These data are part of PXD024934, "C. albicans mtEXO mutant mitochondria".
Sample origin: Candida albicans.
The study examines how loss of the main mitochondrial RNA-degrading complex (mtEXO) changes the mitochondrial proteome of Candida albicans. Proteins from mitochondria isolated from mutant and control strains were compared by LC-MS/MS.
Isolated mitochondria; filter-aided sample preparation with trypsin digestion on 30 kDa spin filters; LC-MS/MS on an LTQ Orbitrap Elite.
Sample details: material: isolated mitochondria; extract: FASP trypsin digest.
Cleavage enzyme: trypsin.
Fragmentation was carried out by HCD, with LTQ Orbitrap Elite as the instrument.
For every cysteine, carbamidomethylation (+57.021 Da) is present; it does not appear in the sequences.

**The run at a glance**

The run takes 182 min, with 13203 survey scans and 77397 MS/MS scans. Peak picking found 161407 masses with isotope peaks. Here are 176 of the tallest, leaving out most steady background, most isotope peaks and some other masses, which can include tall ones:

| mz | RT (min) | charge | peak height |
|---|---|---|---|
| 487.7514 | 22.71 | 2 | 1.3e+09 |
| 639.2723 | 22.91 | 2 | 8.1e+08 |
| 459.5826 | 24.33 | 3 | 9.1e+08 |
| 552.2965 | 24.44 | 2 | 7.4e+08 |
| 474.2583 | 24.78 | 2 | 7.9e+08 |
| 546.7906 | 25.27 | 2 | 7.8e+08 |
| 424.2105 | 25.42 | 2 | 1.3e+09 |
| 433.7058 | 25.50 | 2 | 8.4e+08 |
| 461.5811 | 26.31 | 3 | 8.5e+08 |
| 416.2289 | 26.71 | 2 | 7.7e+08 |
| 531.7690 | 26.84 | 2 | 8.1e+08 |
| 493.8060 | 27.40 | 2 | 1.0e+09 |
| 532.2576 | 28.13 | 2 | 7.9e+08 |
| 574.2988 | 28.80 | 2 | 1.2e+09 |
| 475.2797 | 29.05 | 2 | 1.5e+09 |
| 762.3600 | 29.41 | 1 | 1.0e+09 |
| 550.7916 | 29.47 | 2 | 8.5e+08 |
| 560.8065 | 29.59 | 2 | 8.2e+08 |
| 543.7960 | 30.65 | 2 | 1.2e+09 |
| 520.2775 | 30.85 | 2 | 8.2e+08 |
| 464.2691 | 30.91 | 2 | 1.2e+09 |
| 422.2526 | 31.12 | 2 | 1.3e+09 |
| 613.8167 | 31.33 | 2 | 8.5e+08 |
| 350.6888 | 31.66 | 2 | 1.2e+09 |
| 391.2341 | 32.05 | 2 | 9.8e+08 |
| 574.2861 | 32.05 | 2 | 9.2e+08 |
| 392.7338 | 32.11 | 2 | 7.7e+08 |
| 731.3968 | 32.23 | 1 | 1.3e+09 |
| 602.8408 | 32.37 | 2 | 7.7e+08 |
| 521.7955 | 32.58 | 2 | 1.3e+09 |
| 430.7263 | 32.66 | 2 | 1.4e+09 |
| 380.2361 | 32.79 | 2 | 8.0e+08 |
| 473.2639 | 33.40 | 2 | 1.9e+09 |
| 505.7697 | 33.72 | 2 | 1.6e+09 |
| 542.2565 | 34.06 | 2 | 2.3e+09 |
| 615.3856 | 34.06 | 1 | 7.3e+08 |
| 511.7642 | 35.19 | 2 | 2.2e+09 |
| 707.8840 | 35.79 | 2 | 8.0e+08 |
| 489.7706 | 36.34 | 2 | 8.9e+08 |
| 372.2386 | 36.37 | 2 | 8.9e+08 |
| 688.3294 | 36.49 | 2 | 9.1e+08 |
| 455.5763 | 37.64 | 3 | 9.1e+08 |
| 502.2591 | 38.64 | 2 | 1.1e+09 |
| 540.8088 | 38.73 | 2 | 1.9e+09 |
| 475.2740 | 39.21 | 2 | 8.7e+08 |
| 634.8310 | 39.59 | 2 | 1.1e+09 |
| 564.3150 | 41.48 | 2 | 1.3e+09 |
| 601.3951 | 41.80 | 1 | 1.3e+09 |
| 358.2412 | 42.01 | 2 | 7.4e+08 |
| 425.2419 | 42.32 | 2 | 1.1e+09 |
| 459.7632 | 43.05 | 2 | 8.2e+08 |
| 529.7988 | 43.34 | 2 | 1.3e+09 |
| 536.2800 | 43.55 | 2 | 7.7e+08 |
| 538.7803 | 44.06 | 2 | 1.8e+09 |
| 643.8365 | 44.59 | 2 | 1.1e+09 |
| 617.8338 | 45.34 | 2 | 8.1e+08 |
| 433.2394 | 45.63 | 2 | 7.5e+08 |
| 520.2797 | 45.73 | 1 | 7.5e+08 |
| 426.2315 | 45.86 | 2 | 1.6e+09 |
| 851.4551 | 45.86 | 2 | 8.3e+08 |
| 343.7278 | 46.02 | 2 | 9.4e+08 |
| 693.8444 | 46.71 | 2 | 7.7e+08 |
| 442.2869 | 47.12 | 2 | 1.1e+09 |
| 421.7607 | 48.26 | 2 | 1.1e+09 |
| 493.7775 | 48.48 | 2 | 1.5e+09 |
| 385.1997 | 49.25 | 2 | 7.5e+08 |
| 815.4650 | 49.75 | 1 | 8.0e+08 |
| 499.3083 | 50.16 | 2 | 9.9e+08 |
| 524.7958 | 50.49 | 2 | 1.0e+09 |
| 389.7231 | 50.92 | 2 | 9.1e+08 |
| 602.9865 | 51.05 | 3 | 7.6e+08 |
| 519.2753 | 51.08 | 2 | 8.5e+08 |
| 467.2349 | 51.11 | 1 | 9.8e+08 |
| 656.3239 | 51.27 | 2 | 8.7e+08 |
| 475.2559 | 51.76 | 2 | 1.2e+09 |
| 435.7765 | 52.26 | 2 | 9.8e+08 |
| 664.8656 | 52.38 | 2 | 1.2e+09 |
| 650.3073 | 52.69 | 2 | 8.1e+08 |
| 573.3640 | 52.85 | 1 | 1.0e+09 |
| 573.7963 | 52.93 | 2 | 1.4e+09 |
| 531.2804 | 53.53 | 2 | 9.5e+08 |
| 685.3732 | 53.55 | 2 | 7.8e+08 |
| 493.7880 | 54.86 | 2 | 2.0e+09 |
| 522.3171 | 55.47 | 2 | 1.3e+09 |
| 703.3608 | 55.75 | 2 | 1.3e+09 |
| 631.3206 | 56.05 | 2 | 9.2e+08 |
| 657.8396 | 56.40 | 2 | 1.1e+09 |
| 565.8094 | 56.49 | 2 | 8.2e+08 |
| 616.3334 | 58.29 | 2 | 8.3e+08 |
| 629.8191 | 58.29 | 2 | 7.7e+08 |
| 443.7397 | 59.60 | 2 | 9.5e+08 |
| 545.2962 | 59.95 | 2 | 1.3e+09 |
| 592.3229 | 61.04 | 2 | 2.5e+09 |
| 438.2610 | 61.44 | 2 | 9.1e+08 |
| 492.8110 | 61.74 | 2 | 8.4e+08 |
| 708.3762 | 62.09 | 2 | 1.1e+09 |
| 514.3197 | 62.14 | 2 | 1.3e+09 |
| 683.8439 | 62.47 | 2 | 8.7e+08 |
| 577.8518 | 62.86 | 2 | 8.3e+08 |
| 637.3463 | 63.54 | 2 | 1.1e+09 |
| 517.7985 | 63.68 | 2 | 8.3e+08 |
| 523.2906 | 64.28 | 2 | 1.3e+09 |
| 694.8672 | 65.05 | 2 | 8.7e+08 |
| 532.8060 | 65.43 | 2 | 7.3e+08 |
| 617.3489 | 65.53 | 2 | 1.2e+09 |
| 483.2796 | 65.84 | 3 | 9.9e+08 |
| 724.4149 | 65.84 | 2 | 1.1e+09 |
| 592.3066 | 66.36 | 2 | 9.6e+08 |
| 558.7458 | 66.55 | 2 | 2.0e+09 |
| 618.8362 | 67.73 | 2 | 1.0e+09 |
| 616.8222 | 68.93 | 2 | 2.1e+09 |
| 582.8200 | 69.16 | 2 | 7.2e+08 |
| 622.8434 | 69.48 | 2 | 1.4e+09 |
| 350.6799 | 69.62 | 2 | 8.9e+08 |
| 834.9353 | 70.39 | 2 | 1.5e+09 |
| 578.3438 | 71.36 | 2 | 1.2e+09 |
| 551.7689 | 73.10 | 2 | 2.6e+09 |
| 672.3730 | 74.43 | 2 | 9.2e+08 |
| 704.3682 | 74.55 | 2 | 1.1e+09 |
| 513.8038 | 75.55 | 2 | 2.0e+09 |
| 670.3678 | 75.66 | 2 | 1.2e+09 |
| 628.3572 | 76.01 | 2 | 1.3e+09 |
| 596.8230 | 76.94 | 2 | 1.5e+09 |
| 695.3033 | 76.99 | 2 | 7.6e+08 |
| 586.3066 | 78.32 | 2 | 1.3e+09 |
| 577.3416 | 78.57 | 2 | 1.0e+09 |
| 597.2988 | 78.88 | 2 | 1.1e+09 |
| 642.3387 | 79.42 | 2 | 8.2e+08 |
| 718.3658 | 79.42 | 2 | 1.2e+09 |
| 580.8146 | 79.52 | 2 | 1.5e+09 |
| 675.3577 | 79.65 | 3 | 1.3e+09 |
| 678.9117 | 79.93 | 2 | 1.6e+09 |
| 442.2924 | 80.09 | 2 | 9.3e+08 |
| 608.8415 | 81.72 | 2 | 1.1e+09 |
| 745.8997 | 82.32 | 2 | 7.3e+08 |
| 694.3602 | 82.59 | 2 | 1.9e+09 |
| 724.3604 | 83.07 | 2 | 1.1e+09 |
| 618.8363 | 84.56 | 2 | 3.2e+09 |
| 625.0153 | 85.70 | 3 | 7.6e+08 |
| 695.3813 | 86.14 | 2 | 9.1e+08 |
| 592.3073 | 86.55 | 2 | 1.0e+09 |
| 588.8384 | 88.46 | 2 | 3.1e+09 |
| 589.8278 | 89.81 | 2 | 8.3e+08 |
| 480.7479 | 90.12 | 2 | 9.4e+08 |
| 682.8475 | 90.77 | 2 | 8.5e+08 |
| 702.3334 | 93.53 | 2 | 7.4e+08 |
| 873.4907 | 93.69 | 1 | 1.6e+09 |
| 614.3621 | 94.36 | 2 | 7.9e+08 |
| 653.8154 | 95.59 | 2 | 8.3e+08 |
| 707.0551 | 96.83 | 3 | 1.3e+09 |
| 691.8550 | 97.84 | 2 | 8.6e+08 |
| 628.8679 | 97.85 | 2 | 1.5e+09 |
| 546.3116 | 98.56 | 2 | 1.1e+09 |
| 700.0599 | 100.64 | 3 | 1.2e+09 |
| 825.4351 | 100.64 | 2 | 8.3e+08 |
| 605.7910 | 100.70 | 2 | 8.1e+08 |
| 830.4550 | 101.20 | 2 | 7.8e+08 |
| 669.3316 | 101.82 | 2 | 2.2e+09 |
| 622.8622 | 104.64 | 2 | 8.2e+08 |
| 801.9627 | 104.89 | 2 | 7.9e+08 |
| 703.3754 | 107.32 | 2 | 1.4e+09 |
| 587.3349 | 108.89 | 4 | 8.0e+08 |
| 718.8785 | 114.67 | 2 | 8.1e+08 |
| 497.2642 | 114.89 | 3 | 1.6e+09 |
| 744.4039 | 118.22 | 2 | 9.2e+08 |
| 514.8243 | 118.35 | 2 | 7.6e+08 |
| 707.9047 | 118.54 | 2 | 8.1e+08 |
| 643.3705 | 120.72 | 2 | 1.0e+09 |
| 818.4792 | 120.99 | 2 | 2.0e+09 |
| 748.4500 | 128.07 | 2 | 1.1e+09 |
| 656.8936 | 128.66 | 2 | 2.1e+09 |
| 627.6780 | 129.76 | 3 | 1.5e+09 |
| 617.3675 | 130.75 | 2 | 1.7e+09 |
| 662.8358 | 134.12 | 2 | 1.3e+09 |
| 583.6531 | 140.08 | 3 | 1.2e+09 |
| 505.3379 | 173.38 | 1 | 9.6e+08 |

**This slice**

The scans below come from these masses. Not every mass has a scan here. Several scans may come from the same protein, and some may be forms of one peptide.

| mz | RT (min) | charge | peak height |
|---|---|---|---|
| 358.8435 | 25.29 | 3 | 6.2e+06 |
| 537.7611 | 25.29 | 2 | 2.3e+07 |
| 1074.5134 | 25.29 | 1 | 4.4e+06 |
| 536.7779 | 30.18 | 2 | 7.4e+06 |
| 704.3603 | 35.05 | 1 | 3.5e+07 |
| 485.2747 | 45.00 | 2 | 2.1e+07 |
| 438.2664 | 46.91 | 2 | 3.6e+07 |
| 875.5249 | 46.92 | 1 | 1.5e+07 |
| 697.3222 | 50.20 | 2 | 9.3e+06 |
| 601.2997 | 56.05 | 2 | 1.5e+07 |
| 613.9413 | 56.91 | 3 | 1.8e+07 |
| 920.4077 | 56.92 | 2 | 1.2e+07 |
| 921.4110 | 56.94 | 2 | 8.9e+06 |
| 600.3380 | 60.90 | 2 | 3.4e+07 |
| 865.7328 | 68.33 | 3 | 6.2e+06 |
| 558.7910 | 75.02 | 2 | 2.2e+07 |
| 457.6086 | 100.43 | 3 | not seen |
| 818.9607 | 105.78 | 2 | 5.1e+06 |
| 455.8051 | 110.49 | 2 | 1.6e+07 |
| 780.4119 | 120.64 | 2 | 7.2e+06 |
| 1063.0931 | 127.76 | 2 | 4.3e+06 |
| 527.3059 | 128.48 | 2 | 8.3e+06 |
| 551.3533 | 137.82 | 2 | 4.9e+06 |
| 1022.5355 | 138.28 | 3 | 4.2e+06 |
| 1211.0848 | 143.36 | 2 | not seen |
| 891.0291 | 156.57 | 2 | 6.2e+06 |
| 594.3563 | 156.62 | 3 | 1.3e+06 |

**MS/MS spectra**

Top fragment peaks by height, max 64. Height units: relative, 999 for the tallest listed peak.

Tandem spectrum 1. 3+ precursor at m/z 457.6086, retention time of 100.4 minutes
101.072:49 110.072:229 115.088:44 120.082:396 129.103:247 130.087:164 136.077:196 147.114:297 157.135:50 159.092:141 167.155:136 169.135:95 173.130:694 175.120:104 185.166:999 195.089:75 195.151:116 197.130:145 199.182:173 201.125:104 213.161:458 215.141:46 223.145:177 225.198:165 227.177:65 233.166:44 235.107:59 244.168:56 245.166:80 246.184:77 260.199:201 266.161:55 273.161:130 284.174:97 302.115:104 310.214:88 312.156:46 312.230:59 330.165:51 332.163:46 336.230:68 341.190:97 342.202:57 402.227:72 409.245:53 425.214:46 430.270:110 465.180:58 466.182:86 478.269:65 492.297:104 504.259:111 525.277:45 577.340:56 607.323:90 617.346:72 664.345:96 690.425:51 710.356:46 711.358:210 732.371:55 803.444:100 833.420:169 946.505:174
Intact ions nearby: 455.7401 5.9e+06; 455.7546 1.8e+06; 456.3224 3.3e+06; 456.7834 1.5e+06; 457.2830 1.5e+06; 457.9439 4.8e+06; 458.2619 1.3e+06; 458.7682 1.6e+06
Annotation: y1+ at 147.114, y2+ at 284.174, y4+ at 504.259, y5+ at 617.346, y6+ at 732.371, y7+ at 833.420, y8+ at 946.505, b2+ at 213.161, b3+ at 312.230, y1-H2O+ at 129.103, y1-NH3+ at 130.087, y2-H2O+ at 266.161, b2-H2O+ at 195.151, a2+ at 185.166, int(LTD-H2O) at 312.156, int(LTD) at 330.165, immonium H at 110.072, immonium Y at 136.077
Likeliest peptide: VIVILTDIYGHK [99%]

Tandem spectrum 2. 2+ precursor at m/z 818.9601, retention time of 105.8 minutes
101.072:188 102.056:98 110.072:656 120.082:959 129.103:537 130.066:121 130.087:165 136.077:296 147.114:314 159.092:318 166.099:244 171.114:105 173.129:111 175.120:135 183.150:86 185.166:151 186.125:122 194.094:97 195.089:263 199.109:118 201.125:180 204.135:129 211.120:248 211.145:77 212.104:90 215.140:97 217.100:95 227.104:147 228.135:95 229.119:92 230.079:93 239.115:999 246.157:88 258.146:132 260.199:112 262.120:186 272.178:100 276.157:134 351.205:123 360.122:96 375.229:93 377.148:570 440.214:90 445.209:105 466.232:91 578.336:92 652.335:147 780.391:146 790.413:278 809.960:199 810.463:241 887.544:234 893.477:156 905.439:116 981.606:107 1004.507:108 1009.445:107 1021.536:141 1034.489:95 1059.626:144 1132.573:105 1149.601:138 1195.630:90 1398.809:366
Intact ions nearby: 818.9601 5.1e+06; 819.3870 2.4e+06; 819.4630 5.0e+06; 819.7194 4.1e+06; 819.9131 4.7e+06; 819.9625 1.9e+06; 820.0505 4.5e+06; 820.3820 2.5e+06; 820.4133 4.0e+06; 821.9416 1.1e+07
Annotation: y1+ at 147.114, y2+ at 260.199, y5+ at 578.336, y8+ at 887.544, y10+ at 1059.626, y13+ at 1398.809, b2+ at 239.115, y1-H2O+ at 129.103, y1-NH3+ at 130.087, a2+ at 211.120, parent-H2O++ at 809.960, immonium E at 102.056, immonium H at 110.072, immonium F at 120.082, parent-H2O++ isotope at 810.463
Likeliest peptide: HTPEITAPIVNGFLK [90%]
Probable second peptide in the scan: KDTSSASTSGSINWEDPNLDFGK, 3+, precursor 819.38. Ions: y2+ at 204.135, y3+ at 351.205, y4+ at 466.232, y7+ at 790.413, y8+ at 905.439, b11+ at 1009.445, y9+ at 1034.489

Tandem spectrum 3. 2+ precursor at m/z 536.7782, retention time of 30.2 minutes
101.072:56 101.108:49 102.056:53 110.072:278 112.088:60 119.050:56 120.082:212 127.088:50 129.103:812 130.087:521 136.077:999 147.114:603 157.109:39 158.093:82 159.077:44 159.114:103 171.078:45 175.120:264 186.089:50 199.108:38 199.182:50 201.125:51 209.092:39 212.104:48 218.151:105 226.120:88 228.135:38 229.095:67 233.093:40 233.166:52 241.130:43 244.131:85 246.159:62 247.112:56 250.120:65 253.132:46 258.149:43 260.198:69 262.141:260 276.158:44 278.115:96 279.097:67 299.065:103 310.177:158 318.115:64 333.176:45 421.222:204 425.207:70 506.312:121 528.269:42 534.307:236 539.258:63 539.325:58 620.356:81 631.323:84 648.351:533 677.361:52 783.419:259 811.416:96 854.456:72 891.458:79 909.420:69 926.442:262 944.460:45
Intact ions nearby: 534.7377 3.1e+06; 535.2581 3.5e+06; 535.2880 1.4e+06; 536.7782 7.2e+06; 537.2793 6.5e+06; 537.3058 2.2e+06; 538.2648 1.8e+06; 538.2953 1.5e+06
Annotation: y1+ at 147.114, y2+ at 262.141, y3+ at 425.207, b3+ at 421.222, b4+ at 534.307, b5+ at 648.351, b6+ at 811.416, b7+ at 926.442, y1-H2O+ at 129.103, y1-NH3+ at 130.087, y2-H2O+ at 244.131, b2-NH3+ at 241.130, b5-NH3+ at 631.323, b7-NH3+ at 909.420, a4+ at 506.312, a5+ at 620.356, a6+ at 783.419, parent-NH3++ at 528.269, int(LN) at 228.135, int(NY-CO) at 250.120, int(NY) at 278.115, int(YD) at 279.097, immonium K at 101.108, immonium R-NH3 at 112.088, immonium Y at 136.077
Likeliest peptide: RTYLNYDK [99%]

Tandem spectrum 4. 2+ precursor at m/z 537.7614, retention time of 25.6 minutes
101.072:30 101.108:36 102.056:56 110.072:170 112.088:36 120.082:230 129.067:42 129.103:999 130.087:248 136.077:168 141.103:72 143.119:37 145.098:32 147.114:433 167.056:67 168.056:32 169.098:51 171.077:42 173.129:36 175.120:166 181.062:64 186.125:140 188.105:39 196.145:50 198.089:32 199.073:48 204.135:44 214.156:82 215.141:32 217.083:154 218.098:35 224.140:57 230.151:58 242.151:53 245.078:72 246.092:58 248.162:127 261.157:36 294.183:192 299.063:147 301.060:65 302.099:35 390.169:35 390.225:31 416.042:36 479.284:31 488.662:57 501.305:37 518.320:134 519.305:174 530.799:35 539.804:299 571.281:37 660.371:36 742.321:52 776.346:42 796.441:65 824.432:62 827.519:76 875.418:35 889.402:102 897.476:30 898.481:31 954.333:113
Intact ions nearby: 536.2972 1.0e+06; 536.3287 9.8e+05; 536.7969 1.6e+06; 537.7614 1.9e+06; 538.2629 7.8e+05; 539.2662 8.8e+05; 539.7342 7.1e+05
Annotation: y1+ at 147.114, y2+ at 248.162, y7+ at 889.402, b2+ at 186.125, y1-H2O+ at 129.103, y1-NH3+ at 130.087, y2-H2O+ at 230.151, b2-NH3+ at 169.098, immonium K at 101.108, immonium E at 102.056, immonium F at 120.082, immonium Y at 136.077
Likeliest peptide: GKFDESYTK [99%]
Probable second peptide in the scan: DEGIRPGVTK, 2+, precursor 536.30. Ions: b2+ at 245.078, b3+ at 302.099, y5+ at 501.305, b8+ at 824.432, y8+ at 827.519

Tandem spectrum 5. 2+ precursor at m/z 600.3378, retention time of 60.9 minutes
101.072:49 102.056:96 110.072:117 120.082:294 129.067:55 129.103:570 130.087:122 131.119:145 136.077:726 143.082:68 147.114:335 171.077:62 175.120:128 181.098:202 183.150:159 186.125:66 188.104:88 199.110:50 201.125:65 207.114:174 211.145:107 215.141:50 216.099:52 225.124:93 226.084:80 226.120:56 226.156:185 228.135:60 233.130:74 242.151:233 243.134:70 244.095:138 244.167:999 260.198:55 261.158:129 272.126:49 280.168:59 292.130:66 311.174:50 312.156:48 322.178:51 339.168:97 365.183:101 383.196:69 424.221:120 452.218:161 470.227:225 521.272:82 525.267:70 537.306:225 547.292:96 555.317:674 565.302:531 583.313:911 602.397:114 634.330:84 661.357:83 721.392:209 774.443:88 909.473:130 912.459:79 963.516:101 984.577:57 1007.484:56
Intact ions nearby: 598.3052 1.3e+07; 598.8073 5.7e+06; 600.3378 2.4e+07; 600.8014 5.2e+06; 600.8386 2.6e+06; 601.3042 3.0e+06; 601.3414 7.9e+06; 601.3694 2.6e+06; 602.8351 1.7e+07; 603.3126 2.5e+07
Annotation: y1+ at 147.114, y2+ at 261.158, y6+ at 661.357, y7+ at 774.443, y9+ at 984.577, b2+ at 216.099, y1-H2O+ at 129.103, y1-NH3+ at 130.087, y6-H2O++ at 322.178, a2+ at 188.104, immonium E at 102.056
Likeliest peptide: NTPIIGITENK [90%]

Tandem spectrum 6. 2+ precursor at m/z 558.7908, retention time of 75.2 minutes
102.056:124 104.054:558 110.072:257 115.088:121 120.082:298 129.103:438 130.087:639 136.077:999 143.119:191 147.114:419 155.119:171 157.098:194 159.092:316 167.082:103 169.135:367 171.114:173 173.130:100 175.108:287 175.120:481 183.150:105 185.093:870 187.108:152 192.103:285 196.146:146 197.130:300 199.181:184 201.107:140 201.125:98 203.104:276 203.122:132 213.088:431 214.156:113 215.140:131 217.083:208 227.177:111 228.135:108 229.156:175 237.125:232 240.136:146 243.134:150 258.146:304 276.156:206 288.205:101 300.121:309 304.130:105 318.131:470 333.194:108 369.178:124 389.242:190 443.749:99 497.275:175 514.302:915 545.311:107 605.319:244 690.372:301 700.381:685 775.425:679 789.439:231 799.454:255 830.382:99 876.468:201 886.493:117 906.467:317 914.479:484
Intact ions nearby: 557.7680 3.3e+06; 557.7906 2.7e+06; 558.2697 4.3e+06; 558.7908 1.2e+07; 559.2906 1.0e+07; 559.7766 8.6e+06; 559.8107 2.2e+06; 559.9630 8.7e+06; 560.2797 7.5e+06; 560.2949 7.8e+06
Annotation: y1+ at 175.120, y4+ at 514.302, y5+ at 700.381, y6+ at 799.454, y7+ at 914.479, b2+ at 203.104, b3+ at 318.131, y4-NH3+ at 497.275, b2-H2O+ at 185.093, b3-H2O+ at 300.121, a2+ at 175.108, immonium E at 102.056, immonium W at 159.092
Likeliest peptide: TTDVWPIER [99%]
Probable second peptide in the scan: DPMGLSEIEK, 2+, precursor 559.78. Ions: y1+ at 147.114, b2+ at 213.088, y2+ at 276.156, y3+ at 389.242, y5+ at 605.319, y7+ at 775.425, y8+ at 906.467

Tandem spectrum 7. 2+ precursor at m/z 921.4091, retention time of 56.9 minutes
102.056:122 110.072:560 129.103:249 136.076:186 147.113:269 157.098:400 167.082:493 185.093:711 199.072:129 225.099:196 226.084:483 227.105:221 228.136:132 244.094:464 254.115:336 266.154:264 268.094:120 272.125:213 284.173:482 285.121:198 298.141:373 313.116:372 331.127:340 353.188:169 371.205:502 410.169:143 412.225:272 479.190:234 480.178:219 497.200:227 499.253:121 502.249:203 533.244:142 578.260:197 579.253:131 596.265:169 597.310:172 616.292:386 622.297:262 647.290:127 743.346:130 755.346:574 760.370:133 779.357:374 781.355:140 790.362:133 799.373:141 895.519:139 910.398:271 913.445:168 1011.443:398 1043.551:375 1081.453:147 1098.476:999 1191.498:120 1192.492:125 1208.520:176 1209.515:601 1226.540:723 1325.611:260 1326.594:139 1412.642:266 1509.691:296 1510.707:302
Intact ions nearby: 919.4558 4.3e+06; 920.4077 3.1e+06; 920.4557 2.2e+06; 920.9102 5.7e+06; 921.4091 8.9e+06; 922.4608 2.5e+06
Annotation: y1+ at 147.113, y2+ at 284.173, y3+ at 371.205, y4+ at 502.249, y5+ at 616.292, y6+ at 779.357, y7+ at 910.398, y8+ at 1011.443, y9+ at 1098.476, y10+ at 1226.540, y11+ at 1325.611, y12+ at 1412.642, y13+ at 1509.691, y13++ at 755.346, b2+ at 244.094, b3+ at 331.127, y1-H2O+ at 129.103, y9-NH3+ at 1081.453, y10-H2O+ at 1208.520, y10-NH3+ at 1209.515, y14-NH3++ at 790.362, b2-H2O+ at 226.084, b3-H2O+ at 313.116, b4-H2O+ at 410.169, b5-H2O+ at 497.200, b6-H2O+ at 596.265, a1+ at 102.056, int(SP-CO) at 157.098, int(SP-H2O) at 167.082, int(SP) at 185.093, int(SH) at 225.099, int(VQ) at 228.136, int(SPS-H2O) at 254.115, int(SPS) at 272.125, int(PSVQS) at 499.253, immonium H at 110.072, immonium Y at 136.076, y13+ isotope at 1510.707
Likeliest peptide: ENSPSVQSTMYNMSHK at M+2 [99%]

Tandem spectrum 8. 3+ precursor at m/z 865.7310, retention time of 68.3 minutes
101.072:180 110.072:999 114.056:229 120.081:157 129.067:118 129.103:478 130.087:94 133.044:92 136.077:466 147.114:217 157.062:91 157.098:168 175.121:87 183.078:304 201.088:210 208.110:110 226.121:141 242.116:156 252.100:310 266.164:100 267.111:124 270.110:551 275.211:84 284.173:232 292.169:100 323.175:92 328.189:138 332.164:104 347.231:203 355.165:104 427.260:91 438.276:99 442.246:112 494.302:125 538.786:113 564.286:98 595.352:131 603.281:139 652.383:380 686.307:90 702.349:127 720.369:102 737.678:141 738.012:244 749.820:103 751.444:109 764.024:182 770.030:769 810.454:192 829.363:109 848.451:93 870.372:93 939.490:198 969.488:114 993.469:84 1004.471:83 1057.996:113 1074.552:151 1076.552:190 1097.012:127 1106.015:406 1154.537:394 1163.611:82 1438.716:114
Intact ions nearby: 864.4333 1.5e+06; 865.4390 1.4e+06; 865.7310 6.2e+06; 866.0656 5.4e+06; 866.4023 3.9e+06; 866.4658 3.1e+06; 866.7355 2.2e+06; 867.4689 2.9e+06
Annotation: y1+ at 147.114, y2+ at 284.173, y4+ at 442.246, y6+ at 652.383, y8+ at 810.454, y9+ at 939.490, y10+ at 1076.552, y10++ at 538.786, y13+ at 1438.716, y17++ at 993.469, y20++ at 1106.015, y21++ at 1154.537, y21+++ at 770.030, b1+ at 114.056, b2+ at 201.088, y1-H2O+ at 129.103, y1-NH3+ at 130.087, y2-H2O+ at 266.164, y20-H2O++ at 1097.012, b2-H2O+ at 183.078, b3-H2O+ at 270.110, int(GA) at 129.067, int(PGA) at 226.121, int(HE) at 267.111, int(PPGA) at 323.175, immonium Q at 101.072, immonium H at 110.072, immonium F at 120.081, immonium C(cam) at 133.044
Likeliest peptide: [Acetyl]-ASSPPGACCVQTNFHEGTPLGTHK [99%]

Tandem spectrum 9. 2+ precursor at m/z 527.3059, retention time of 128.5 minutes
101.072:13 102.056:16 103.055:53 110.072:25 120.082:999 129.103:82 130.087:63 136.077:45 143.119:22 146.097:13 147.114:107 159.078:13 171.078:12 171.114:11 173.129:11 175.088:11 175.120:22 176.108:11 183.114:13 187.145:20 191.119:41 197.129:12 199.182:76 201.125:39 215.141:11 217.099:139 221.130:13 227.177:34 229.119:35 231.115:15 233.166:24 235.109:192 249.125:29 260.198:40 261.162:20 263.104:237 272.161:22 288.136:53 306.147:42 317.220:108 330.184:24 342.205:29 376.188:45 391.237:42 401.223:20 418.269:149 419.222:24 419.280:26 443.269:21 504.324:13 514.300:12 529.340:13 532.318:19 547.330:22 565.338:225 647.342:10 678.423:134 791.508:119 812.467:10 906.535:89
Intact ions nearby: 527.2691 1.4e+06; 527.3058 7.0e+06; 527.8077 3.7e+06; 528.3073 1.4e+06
Annotation: y1+ at 147.114, y2+ at 260.198, y3+ at 317.220, y4+ at 418.269, y5+ at 565.338, y6+ at 678.423, y7+ at 791.508, y8+ at 906.535, b2+ at 263.104, b3+ at 376.188, y1-H2O+ at 129.103, y1-NH3+ at 130.087, y4-NH3++ at 201.125, y5-H2O+ at 547.330, a2+ at 235.109, int(GL-CO) at 143.119, int(TG) at 159.078, int(GL) at 171.114, int(LI-CO) at 199.182, int(FT-CO) at 221.130, int(LI) at 227.177, int(DL) at 229.119, int(FT-H2O) at 231.115, int(IF-CO) at 233.166, int(FT) at 249.125, int(IF) at 261.162, int(TGL) at 272.161, int(FTG-H2O) at 288.136, int(FTG) at 306.147, int(DLI) at 342.205, immonium F at 120.082
Likeliest peptide: FDLIFTGLK [99%]

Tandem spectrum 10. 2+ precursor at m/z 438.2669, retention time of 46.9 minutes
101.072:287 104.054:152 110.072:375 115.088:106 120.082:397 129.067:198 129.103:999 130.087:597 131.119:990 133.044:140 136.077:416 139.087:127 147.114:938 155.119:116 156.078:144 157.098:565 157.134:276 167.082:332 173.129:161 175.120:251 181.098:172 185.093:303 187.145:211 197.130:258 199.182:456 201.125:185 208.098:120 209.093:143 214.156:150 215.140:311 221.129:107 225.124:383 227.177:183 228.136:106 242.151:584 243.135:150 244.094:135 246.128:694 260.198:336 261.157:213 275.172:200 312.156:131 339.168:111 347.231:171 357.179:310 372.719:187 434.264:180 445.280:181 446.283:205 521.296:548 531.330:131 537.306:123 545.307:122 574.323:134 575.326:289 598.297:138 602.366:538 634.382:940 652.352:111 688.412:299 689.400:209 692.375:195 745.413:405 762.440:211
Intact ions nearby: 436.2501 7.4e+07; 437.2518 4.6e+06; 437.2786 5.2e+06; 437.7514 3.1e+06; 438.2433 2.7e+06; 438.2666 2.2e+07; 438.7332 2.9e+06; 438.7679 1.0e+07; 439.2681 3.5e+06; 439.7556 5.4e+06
Annotation: y1+ at 147.114, y2+ at 260.198, y3+ at 347.231, y4+ at 434.264, y5+ at 521.296, y6+ at 634.382, y7+ at 762.440, b2+ at 242.151, y1-H2O+ at 129.103, y1-NH3+ at 130.087, y7-NH3+ at 745.413, y7-H2O++ at 372.719, b2-NH3+ at 225.124, a2+ at 214.156, immonium Q at 101.072
Likeliest peptide: LQLSSSIK [99%]

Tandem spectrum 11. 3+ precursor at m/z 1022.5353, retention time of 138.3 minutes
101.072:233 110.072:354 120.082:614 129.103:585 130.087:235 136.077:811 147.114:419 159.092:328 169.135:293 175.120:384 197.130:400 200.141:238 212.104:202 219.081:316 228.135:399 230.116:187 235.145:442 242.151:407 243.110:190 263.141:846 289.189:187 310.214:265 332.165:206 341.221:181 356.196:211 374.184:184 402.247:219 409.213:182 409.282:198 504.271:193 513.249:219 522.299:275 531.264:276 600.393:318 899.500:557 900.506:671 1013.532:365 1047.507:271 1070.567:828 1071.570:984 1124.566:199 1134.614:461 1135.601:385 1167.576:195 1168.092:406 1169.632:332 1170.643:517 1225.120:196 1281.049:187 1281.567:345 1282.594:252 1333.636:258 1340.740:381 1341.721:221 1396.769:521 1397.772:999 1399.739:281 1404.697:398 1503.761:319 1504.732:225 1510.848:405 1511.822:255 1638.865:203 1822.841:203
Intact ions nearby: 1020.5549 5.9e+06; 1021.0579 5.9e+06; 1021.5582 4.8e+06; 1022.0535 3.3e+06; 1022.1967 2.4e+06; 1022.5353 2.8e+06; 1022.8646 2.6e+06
Annotation: y1+ at 147.114, y4+ at 504.271, y10+ at 1134.614, b2+ at 263.141, y1-H2O+ at 129.103, y1-NH3+ at 130.087, a2+ at 235.145, int(GAV) at 228.135, int(AVA) at 242.151, int(PSF) at 332.165, int(VIQ) at 341.221, int(IQN) at 356.196, immonium Q at 101.072, immonium H at 110.072, immonium F at 120.082, immonium Y at 136.077
Likeliest peptide: YVIQNLSSSGFLDAGAVAHPSFVSIEEVK at M+1 [55%]

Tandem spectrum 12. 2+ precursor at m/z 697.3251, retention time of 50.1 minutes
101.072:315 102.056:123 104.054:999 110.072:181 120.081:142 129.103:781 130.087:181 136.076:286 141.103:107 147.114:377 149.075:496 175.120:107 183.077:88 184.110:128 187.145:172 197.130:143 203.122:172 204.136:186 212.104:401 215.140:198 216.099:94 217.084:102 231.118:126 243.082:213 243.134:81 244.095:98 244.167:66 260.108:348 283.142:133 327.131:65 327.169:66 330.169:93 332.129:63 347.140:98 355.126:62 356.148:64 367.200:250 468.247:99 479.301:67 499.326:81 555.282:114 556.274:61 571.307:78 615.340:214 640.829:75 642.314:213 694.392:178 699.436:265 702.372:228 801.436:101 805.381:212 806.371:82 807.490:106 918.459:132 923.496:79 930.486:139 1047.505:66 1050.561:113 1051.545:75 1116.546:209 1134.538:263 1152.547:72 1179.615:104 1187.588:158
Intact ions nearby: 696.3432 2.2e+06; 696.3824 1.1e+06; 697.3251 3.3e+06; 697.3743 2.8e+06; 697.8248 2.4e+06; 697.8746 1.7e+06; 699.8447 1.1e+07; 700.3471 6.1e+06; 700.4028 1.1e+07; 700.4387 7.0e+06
Annotation: y1+ at 147.114, y2+ at 204.136, y3+ at 367.200, y4+ at 468.247, y5+ at 555.282, y6+ at 642.314, y7+ at 805.381, y8+ at 918.459, y9+ at 1047.505, y10+ at 1134.538, b2+ at 260.108, b3+ at 347.140, y1-H2O+ at 129.103, y1-NH3+ at 130.087, b2-NH3+ at 243.082, int(SEL) at 330.169, immonium Q at 101.072, immonium E at 102.056, immonium M at 104.054, immonium Y at 136.076
Likeliest peptide: MQSELYSSTYGK [99%]

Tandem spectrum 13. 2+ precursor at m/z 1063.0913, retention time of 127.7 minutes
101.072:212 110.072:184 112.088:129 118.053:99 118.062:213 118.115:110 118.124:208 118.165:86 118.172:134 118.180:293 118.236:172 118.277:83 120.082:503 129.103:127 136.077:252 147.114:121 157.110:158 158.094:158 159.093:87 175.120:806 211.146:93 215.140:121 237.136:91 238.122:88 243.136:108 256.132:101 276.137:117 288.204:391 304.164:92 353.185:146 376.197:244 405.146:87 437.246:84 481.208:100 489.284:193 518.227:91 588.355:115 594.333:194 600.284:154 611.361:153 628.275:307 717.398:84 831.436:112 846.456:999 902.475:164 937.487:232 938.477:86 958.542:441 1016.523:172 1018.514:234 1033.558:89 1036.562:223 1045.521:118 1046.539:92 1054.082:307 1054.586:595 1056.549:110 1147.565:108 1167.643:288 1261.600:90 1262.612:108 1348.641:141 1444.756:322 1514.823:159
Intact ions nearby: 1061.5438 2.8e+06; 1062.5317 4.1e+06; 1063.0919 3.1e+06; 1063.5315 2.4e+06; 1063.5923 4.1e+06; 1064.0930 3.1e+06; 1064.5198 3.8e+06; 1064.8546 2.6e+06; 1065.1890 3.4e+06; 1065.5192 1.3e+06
Annotation: y1+ at 175.120, y2+ at 288.204, y8+ at 958.542, b11+ at 1167.643, b14+ at 1514.823, y1-H2O+ at 157.110, y1-NH3+ at 158.094, y5-NH3+ at 594.333, y9-NH3+ at 1056.549, b2-NH3+ at 237.136, b16-NH3++ at 846.456, parent-H2O++ at 1054.082, parent-NH3++ at 1054.586, int(PL) at 211.146, int(EL-CO) at 215.140, int(EL) at 243.136, immonium R-NH3 at 112.088, immonium F at 120.082
Likeliest peptide: RPLIISAAETDSIFPPELR [60%]

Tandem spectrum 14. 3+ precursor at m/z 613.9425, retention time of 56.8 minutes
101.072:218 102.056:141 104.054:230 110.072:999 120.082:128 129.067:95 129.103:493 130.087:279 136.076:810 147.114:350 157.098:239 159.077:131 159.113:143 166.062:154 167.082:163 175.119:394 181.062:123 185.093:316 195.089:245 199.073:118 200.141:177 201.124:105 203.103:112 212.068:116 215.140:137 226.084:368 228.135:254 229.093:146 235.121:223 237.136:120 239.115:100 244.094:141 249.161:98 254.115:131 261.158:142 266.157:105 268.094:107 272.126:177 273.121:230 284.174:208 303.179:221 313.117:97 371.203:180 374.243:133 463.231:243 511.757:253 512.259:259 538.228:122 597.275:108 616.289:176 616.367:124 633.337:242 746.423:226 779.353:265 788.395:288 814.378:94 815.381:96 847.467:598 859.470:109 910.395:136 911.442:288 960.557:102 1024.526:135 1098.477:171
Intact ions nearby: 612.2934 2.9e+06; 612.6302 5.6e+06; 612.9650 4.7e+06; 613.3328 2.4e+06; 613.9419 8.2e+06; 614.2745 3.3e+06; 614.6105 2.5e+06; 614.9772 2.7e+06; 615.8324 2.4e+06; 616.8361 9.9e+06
Annotation: y1+ at 147.114, y2+ at 284.174, y3+ at 371.203, y5+ at 616.289, y6+ at 779.353, y7+ at 910.395, y9+ at 1098.477, b2+ at 244.094, y1-H2O+ at 129.103, y1-NH3+ at 130.087, b2-H2O+ at 226.084, b3-H2O+ at 313.117, a1+ at 102.056, int(SPS-H2O) at 254.115, int(SPS) at 272.126, immonium Q at 101.072, immonium M at 104.054, immonium H at 110.072, immonium Y at 136.076
Likeliest peptide: ENSPSVQSTMYNMSHK [99%]

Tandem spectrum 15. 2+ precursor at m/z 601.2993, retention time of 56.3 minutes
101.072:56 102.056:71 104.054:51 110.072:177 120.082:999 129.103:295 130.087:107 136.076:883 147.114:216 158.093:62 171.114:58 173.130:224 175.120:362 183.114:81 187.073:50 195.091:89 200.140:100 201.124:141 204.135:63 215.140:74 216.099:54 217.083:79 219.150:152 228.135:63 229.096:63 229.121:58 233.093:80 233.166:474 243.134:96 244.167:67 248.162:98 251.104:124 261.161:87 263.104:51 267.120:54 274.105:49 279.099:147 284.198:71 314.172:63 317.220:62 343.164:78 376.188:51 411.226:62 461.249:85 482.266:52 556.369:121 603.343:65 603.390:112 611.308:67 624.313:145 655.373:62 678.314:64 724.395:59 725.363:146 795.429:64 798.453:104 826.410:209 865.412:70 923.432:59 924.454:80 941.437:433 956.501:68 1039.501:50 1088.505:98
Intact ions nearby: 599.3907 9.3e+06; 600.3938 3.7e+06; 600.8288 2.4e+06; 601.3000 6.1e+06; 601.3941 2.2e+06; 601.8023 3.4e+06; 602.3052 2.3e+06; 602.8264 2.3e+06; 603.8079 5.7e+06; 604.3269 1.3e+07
Annotation: y1+ at 175.120, y4+ at 461.249, y5+ at 624.313, y6+ at 725.363, y7+ at 826.410, y8+ at 941.437, y9+ at 1088.505, b2+ at 261.161, b3+ at 376.188, y1-NH3+ at 158.093, y8-H2O+ at 923.432, a2+ at 233.166, int(NT) at 216.099, int(DT) at 217.083, int(FD) at 263.104, immonium F at 120.082, immonium Y at 136.076
Likeliest peptide: LFDTTYNTAR [99%]

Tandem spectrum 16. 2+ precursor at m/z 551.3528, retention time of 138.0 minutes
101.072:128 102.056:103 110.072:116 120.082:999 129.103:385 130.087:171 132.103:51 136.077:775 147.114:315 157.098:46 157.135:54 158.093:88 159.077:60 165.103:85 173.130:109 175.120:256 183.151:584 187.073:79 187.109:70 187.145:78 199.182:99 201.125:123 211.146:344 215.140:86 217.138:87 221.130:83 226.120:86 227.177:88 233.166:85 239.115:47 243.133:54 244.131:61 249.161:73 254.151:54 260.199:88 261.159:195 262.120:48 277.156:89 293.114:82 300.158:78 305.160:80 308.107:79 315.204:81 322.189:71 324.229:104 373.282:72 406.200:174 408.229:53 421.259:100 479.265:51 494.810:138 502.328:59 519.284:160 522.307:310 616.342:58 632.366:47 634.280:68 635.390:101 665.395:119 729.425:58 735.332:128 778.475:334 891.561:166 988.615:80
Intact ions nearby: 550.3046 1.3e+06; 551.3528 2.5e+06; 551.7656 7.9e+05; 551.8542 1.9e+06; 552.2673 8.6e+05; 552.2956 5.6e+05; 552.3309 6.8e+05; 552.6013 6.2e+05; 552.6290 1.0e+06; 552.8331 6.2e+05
Annotation: y1+ at 147.114, y2+ at 260.199, y3+ at 373.282, y4+ at 502.328, y5+ at 665.395, y6+ at 778.475, y7+ at 891.561, y8+ at 988.615, y8++ at 494.810, b2+ at 211.146, b3+ at 324.229, b6+ at 729.425, y1-H2O+ at 129.103, y1-NH3+ at 130.087, a2+ at 183.151, int(LYE) at 406.200, int(ILYE) at 519.284, int(PILYE) at 616.342, immonium E at 102.056, immonium Y at 136.077
Likeliest peptide: IPILYELIK [99%]

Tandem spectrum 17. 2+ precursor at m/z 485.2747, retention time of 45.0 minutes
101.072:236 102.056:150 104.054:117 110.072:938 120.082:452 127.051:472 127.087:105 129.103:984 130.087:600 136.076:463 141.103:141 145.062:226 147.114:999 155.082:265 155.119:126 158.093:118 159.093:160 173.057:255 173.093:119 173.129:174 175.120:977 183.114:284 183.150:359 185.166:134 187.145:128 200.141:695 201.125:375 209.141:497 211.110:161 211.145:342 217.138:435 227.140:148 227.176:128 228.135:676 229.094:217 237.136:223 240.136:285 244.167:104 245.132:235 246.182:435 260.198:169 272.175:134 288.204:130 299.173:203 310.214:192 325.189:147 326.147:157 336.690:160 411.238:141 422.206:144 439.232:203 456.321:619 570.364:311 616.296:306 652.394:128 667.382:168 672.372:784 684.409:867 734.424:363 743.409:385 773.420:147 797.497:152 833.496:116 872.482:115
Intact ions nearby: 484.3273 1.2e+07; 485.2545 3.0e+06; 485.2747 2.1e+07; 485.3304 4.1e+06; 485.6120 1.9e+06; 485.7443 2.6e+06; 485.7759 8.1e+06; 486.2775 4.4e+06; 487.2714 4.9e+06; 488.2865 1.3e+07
Annotation: y1+ at 147.114, y2+ at 246.182, y4+ at 456.321, y5+ at 570.364, y6+ at 684.409, y7+ at 797.497, b2+ at 173.057, y1-H2O+ at 129.103, y1-NH3+ at 130.087, y6-NH3+ at 667.382, a2+ at 145.062, int(PIV) at 310.214, int(NPI) at 325.189, int(NNP) at 326.147, int(INNP) at 439.232
Likeliest peptide: GDINNPIVK [99%]

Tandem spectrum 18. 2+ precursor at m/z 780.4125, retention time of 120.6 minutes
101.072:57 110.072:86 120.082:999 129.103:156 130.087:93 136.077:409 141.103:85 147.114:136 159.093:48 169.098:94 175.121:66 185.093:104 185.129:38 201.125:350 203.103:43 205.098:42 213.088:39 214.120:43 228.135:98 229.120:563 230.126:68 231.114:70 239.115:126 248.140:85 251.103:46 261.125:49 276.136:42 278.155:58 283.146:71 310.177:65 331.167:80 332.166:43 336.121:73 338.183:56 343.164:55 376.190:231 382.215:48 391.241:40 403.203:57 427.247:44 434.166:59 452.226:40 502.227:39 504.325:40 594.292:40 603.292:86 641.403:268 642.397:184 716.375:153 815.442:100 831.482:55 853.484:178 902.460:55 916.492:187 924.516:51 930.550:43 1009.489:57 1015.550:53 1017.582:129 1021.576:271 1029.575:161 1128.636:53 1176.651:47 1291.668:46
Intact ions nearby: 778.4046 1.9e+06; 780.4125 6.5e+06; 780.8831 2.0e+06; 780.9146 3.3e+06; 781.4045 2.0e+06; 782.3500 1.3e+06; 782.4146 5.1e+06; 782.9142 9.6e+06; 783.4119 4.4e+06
Annotation: y1+ at 147.114, y6+ at 641.403, y8+ at 853.484, y8++ at 427.247, y9+ at 924.516, y10+ at 1021.576, b2+ at 229.120, b3+ at 376.190, y1-H2O+ at 129.103, y1-NH3+ at 130.087, a2+ at 201.125, int(PA-CO) at 141.103, int(PA) at 169.098, int(PD-CO) at 185.093, int(PD) at 213.088, int(YP) at 261.125, int(YPA) at 332.166, int(PDPNGL) at 594.292, immonium F at 120.082, immonium Y at 136.077
Likeliest peptide: DLFYPAPDPNGLIK [99%]

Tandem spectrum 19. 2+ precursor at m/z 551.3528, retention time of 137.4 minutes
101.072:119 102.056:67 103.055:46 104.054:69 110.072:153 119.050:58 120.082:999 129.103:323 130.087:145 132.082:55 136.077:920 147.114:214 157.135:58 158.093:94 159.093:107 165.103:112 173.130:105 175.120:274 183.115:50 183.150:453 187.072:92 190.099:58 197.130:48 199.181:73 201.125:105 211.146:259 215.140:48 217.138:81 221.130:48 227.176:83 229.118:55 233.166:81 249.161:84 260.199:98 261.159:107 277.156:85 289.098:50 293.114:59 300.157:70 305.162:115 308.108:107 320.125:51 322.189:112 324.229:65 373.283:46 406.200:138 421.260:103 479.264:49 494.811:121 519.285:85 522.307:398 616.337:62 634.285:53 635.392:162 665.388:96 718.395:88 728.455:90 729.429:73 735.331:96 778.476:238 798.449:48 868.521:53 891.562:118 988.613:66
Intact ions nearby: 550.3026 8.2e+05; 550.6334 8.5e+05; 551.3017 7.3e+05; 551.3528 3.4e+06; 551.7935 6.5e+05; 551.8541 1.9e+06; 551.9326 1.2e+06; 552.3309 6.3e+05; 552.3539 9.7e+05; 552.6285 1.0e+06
Same precursor as scan 16. Shared peaks include that scan's y1+, y2+, y3+, y5+, y6+, y7+, y8+ and y8++.
Annotation: y1+ at 147.114, y2+ at 260.199, y3+ at 373.283, y5+ at 665.388, y6+ at 778.476, y7+ at 891.562, y8+ at 988.613, y8++ at 494.811, b2+ at 211.146, b3+ at 324.229, b6+ at 729.429, y1-H2O+ at 129.103, y1-NH3+ at 130.087, a2+ at 183.150, int(LYE) at 406.200, int(ILYE) at 519.285, int(PILYE) at 616.337, immonium E at 102.056, immonium Y at 136.077
Likeliest peptide: IPILYELIK [99%]

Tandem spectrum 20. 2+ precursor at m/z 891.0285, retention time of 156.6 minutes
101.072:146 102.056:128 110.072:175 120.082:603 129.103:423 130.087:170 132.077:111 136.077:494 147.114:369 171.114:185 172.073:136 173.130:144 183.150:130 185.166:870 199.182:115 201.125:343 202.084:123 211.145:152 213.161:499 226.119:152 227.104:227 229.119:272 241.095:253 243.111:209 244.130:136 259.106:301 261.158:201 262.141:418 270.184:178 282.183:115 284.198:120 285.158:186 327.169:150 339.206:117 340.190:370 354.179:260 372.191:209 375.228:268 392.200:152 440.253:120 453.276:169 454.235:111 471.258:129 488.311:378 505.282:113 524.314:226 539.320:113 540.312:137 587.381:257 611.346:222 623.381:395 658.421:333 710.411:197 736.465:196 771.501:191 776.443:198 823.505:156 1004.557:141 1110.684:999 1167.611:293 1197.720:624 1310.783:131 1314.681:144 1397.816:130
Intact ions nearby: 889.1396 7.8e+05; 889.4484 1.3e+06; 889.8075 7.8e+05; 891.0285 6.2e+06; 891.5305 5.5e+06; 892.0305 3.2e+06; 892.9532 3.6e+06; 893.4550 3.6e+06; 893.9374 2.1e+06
Annotation: y1+ at 147.114, y2+ at 262.141, y3+ at 375.228, y4+ at 488.311, y5+ at 587.381, y6+ at 658.421, y7+ at 771.501, y10+ at 1110.684, y11+ at 1197.720, y13+ at 1397.816, b2+ at 213.161, b3+ at 270.184, b5+ at 471.258, y1-H2O+ at 129.103, y1-NH3+ at 130.087, y2-H2O+ at 244.130, y15-NH3++ at 776.443, b5-NH3+ at 454.235, a2+ at 185.166, int(LG) at 171.114, int(GN) at 172.073, int(SL-CO) at 173.130, int(SL) at 201.125, int(NS) at 202.084, int(PE) at 227.104, int(ID) at 229.119, int(GNS-H2O) at 241.095, int(GNS) at 259.106, int(IAV) at 284.198, int(LGN) at 285.158, int(PEL) at 340.190, int(LGNS) at 372.191, int(PELI) at 453.276, int(PELIA) at 524.314, int(PELIAV) at 623.381, immonium E at 102.056
Likeliest peptide: VLGNSLSPELIAVIIDK [99%]

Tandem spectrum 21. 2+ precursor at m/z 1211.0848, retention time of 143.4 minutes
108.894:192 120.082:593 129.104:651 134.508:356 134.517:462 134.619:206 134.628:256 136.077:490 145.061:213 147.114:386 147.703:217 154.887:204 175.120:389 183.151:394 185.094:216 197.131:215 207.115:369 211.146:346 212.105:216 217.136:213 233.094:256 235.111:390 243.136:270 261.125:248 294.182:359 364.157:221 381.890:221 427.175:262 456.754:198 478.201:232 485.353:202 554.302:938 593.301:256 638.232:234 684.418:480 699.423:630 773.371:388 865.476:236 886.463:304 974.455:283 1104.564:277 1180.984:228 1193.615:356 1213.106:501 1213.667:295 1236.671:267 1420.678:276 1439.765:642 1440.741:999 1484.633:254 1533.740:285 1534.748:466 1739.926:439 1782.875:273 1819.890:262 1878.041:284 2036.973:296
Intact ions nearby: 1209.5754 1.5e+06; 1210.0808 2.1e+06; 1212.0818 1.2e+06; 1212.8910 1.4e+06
Annotation: y1+ at 147.114, y2+ at 294.182, y4+ at 554.302, y13+ at 1439.765, b2+ at 235.111, b3+ at 364.157, b4+ at 478.201, b5+ at 638.232, y1-H2O+ at 129.104, y18-H2O+ at 2036.973, a2+ at 207.115, immonium F at 120.082, immonium Y at 136.077
Likeliest peptide: SFENCPLMPSTSTGLEIPYFK at M+3 [90%]

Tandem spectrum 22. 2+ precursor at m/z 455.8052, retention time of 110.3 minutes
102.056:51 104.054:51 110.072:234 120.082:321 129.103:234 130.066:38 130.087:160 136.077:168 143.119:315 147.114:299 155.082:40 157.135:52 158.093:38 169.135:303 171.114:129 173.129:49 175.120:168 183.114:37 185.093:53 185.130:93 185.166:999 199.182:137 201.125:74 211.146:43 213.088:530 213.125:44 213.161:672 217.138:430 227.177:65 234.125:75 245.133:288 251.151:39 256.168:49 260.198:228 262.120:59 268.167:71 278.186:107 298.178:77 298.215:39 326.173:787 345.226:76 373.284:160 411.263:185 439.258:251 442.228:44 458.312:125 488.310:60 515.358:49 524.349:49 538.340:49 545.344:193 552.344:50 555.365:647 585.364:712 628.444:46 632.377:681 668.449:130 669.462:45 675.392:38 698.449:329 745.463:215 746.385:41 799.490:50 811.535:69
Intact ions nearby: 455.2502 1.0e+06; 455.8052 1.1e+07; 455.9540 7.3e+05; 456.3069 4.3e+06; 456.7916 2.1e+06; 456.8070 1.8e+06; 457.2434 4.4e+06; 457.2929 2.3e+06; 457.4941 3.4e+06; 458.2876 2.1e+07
Annotation: y1+ at 147.114, y2+ at 260.198, y3+ at 373.284, y4+ at 488.310, y5+ at 585.364, y6+ at 698.449, y7+ at 811.535, b2+ at 213.161, y1-H2O+ at 129.103, y1-NH3+ at 130.087, a2+ at 185.166, int(IPD) at 326.173, int(LIPD) at 439.258
Likeliest peptide: VLIPDILK [99%]

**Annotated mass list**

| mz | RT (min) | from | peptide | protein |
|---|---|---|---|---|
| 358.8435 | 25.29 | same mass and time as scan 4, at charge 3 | GKFDESYTK | Uricase (Q5ACV3) |
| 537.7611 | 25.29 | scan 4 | GKFDESYTK | Uricase (Q5ACV3) |
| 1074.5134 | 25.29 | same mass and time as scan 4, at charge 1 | GKFDESYTK | Uricase (Q5ACV3) |
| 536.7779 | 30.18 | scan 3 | RTYLNYDK | Uricase (Q5ACV3) |
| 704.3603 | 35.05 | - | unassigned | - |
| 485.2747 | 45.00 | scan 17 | GDINNPIVK | Dienelactone hydrolase domain-containing protein (A0A1D8PLD7) |
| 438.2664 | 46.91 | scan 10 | LQLSSSIK | Uricase (Q5ACV3) |
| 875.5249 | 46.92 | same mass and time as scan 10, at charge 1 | LQLSSSIK | Uricase (Q5ACV3) |
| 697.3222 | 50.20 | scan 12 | MQSELYSSTYGK | Uricase (Q5ACV3) |
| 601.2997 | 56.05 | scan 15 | LFDTTYNTAR | Uricase (Q5ACV3) |
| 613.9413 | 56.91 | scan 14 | ENSPSVQSTMYNMSHK | Uricase (Q5ACV3) |
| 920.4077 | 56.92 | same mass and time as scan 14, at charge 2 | ENSPSVQSTMYNMSHK | Uricase (Q5ACV3) |
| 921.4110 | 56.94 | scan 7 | ENSPSVQSTMYNMSHK at M+2 | Uricase (Q5ACV3) |
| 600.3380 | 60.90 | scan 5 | NTPIIGITENK | RIM15 |
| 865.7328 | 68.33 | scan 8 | [Acetyl]-ASSPPGACCVQTNFHEGTPLGTHK | Dienelactone hydrolase domain-containing protein (A0A1D8PLD7) |
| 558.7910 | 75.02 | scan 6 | TTDVWPIER | Uricase (Q5ACV3) |
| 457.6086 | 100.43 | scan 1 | VIVILTDIYGHK | Dienelactone hydrolase domain-containing protein (A0A1D8PLD7) |
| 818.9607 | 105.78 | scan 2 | HTPEITAPIVNGFLK | Dienelactone hydrolase domain-containing protein (A0A1D8PLD7) |
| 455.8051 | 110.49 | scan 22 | VLIPDILK | Dienelactone hydrolase domain-containing protein (A0A1D8PLD7) |
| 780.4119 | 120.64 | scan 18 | DLFYPAPDPNGLIK | Uricase (Q5ACV3) |
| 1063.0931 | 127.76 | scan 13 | RPLIISAAETDSIFPPELR (uncertain) | Dienelactone hydrolase domain-containing protein (A0A1D8PLD7), if the peptide is right |
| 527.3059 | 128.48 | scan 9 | FDLIFTGLK | RIM15 |
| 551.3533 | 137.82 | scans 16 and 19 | IPILYELIK | Uncharacterized protein (A0A8H6C589) |
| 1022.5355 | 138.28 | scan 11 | YVIQNLSSSGFLDAGAVAHPSFVSIEEVK at M+1 (uncertain) | Dienelactone hydrolase domain-containing protein (A0A1D8PLD7), if the peptide is right |
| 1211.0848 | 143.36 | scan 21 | SFENCPLMPSTSTGLEIPYFK at M+3 | Uncharacterized protein (A0A8H6C589) |
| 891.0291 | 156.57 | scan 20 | VLGNSLSPELIAVIIDK | Uncharacterized protein (A0A8H6C589) |
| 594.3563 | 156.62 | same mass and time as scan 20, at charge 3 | VLGNSLSPELIAVIIDK | Uncharacterized protein (A0A8H6C589) |

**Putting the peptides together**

- Scans 1, 2, 8, 17 and 22: 5 peptides of Dienelactone hydrolase domain-containing protein (CAALFM_C401840CA, A0A1D8PLD7). These scans cover residues 2-25, 41-52, 70-77, 94-108 and 211-219 of its 243 residues. Scans 11 and 13 may belong here too.
- Scans 3, 4, 6, 7, 10, 12, 14, 15 and 18: 8 peptides of Uricase (CAALFM_C200180CA, Q5ACV3). These scans cover residues 1-12, 43-51, 73-81, 132-139, 144-151, 209-218, 228-243 and 278-291 of its 303 residues.
- Scans 5 and 9: 2 peptides of non-specific serine/threonine protein kinase (RIM15, A0A1D8PQP3). These scans cover residues 1850-1858 and 1880-1890 of its 1923 residues.
- Scans 16, 19, 20 and 21: 3 peptides of Uncharacterized protein (FOB64_000517, A0A8H6C589). These scans cover residues 130-167 and 186-194 of its 267 residues.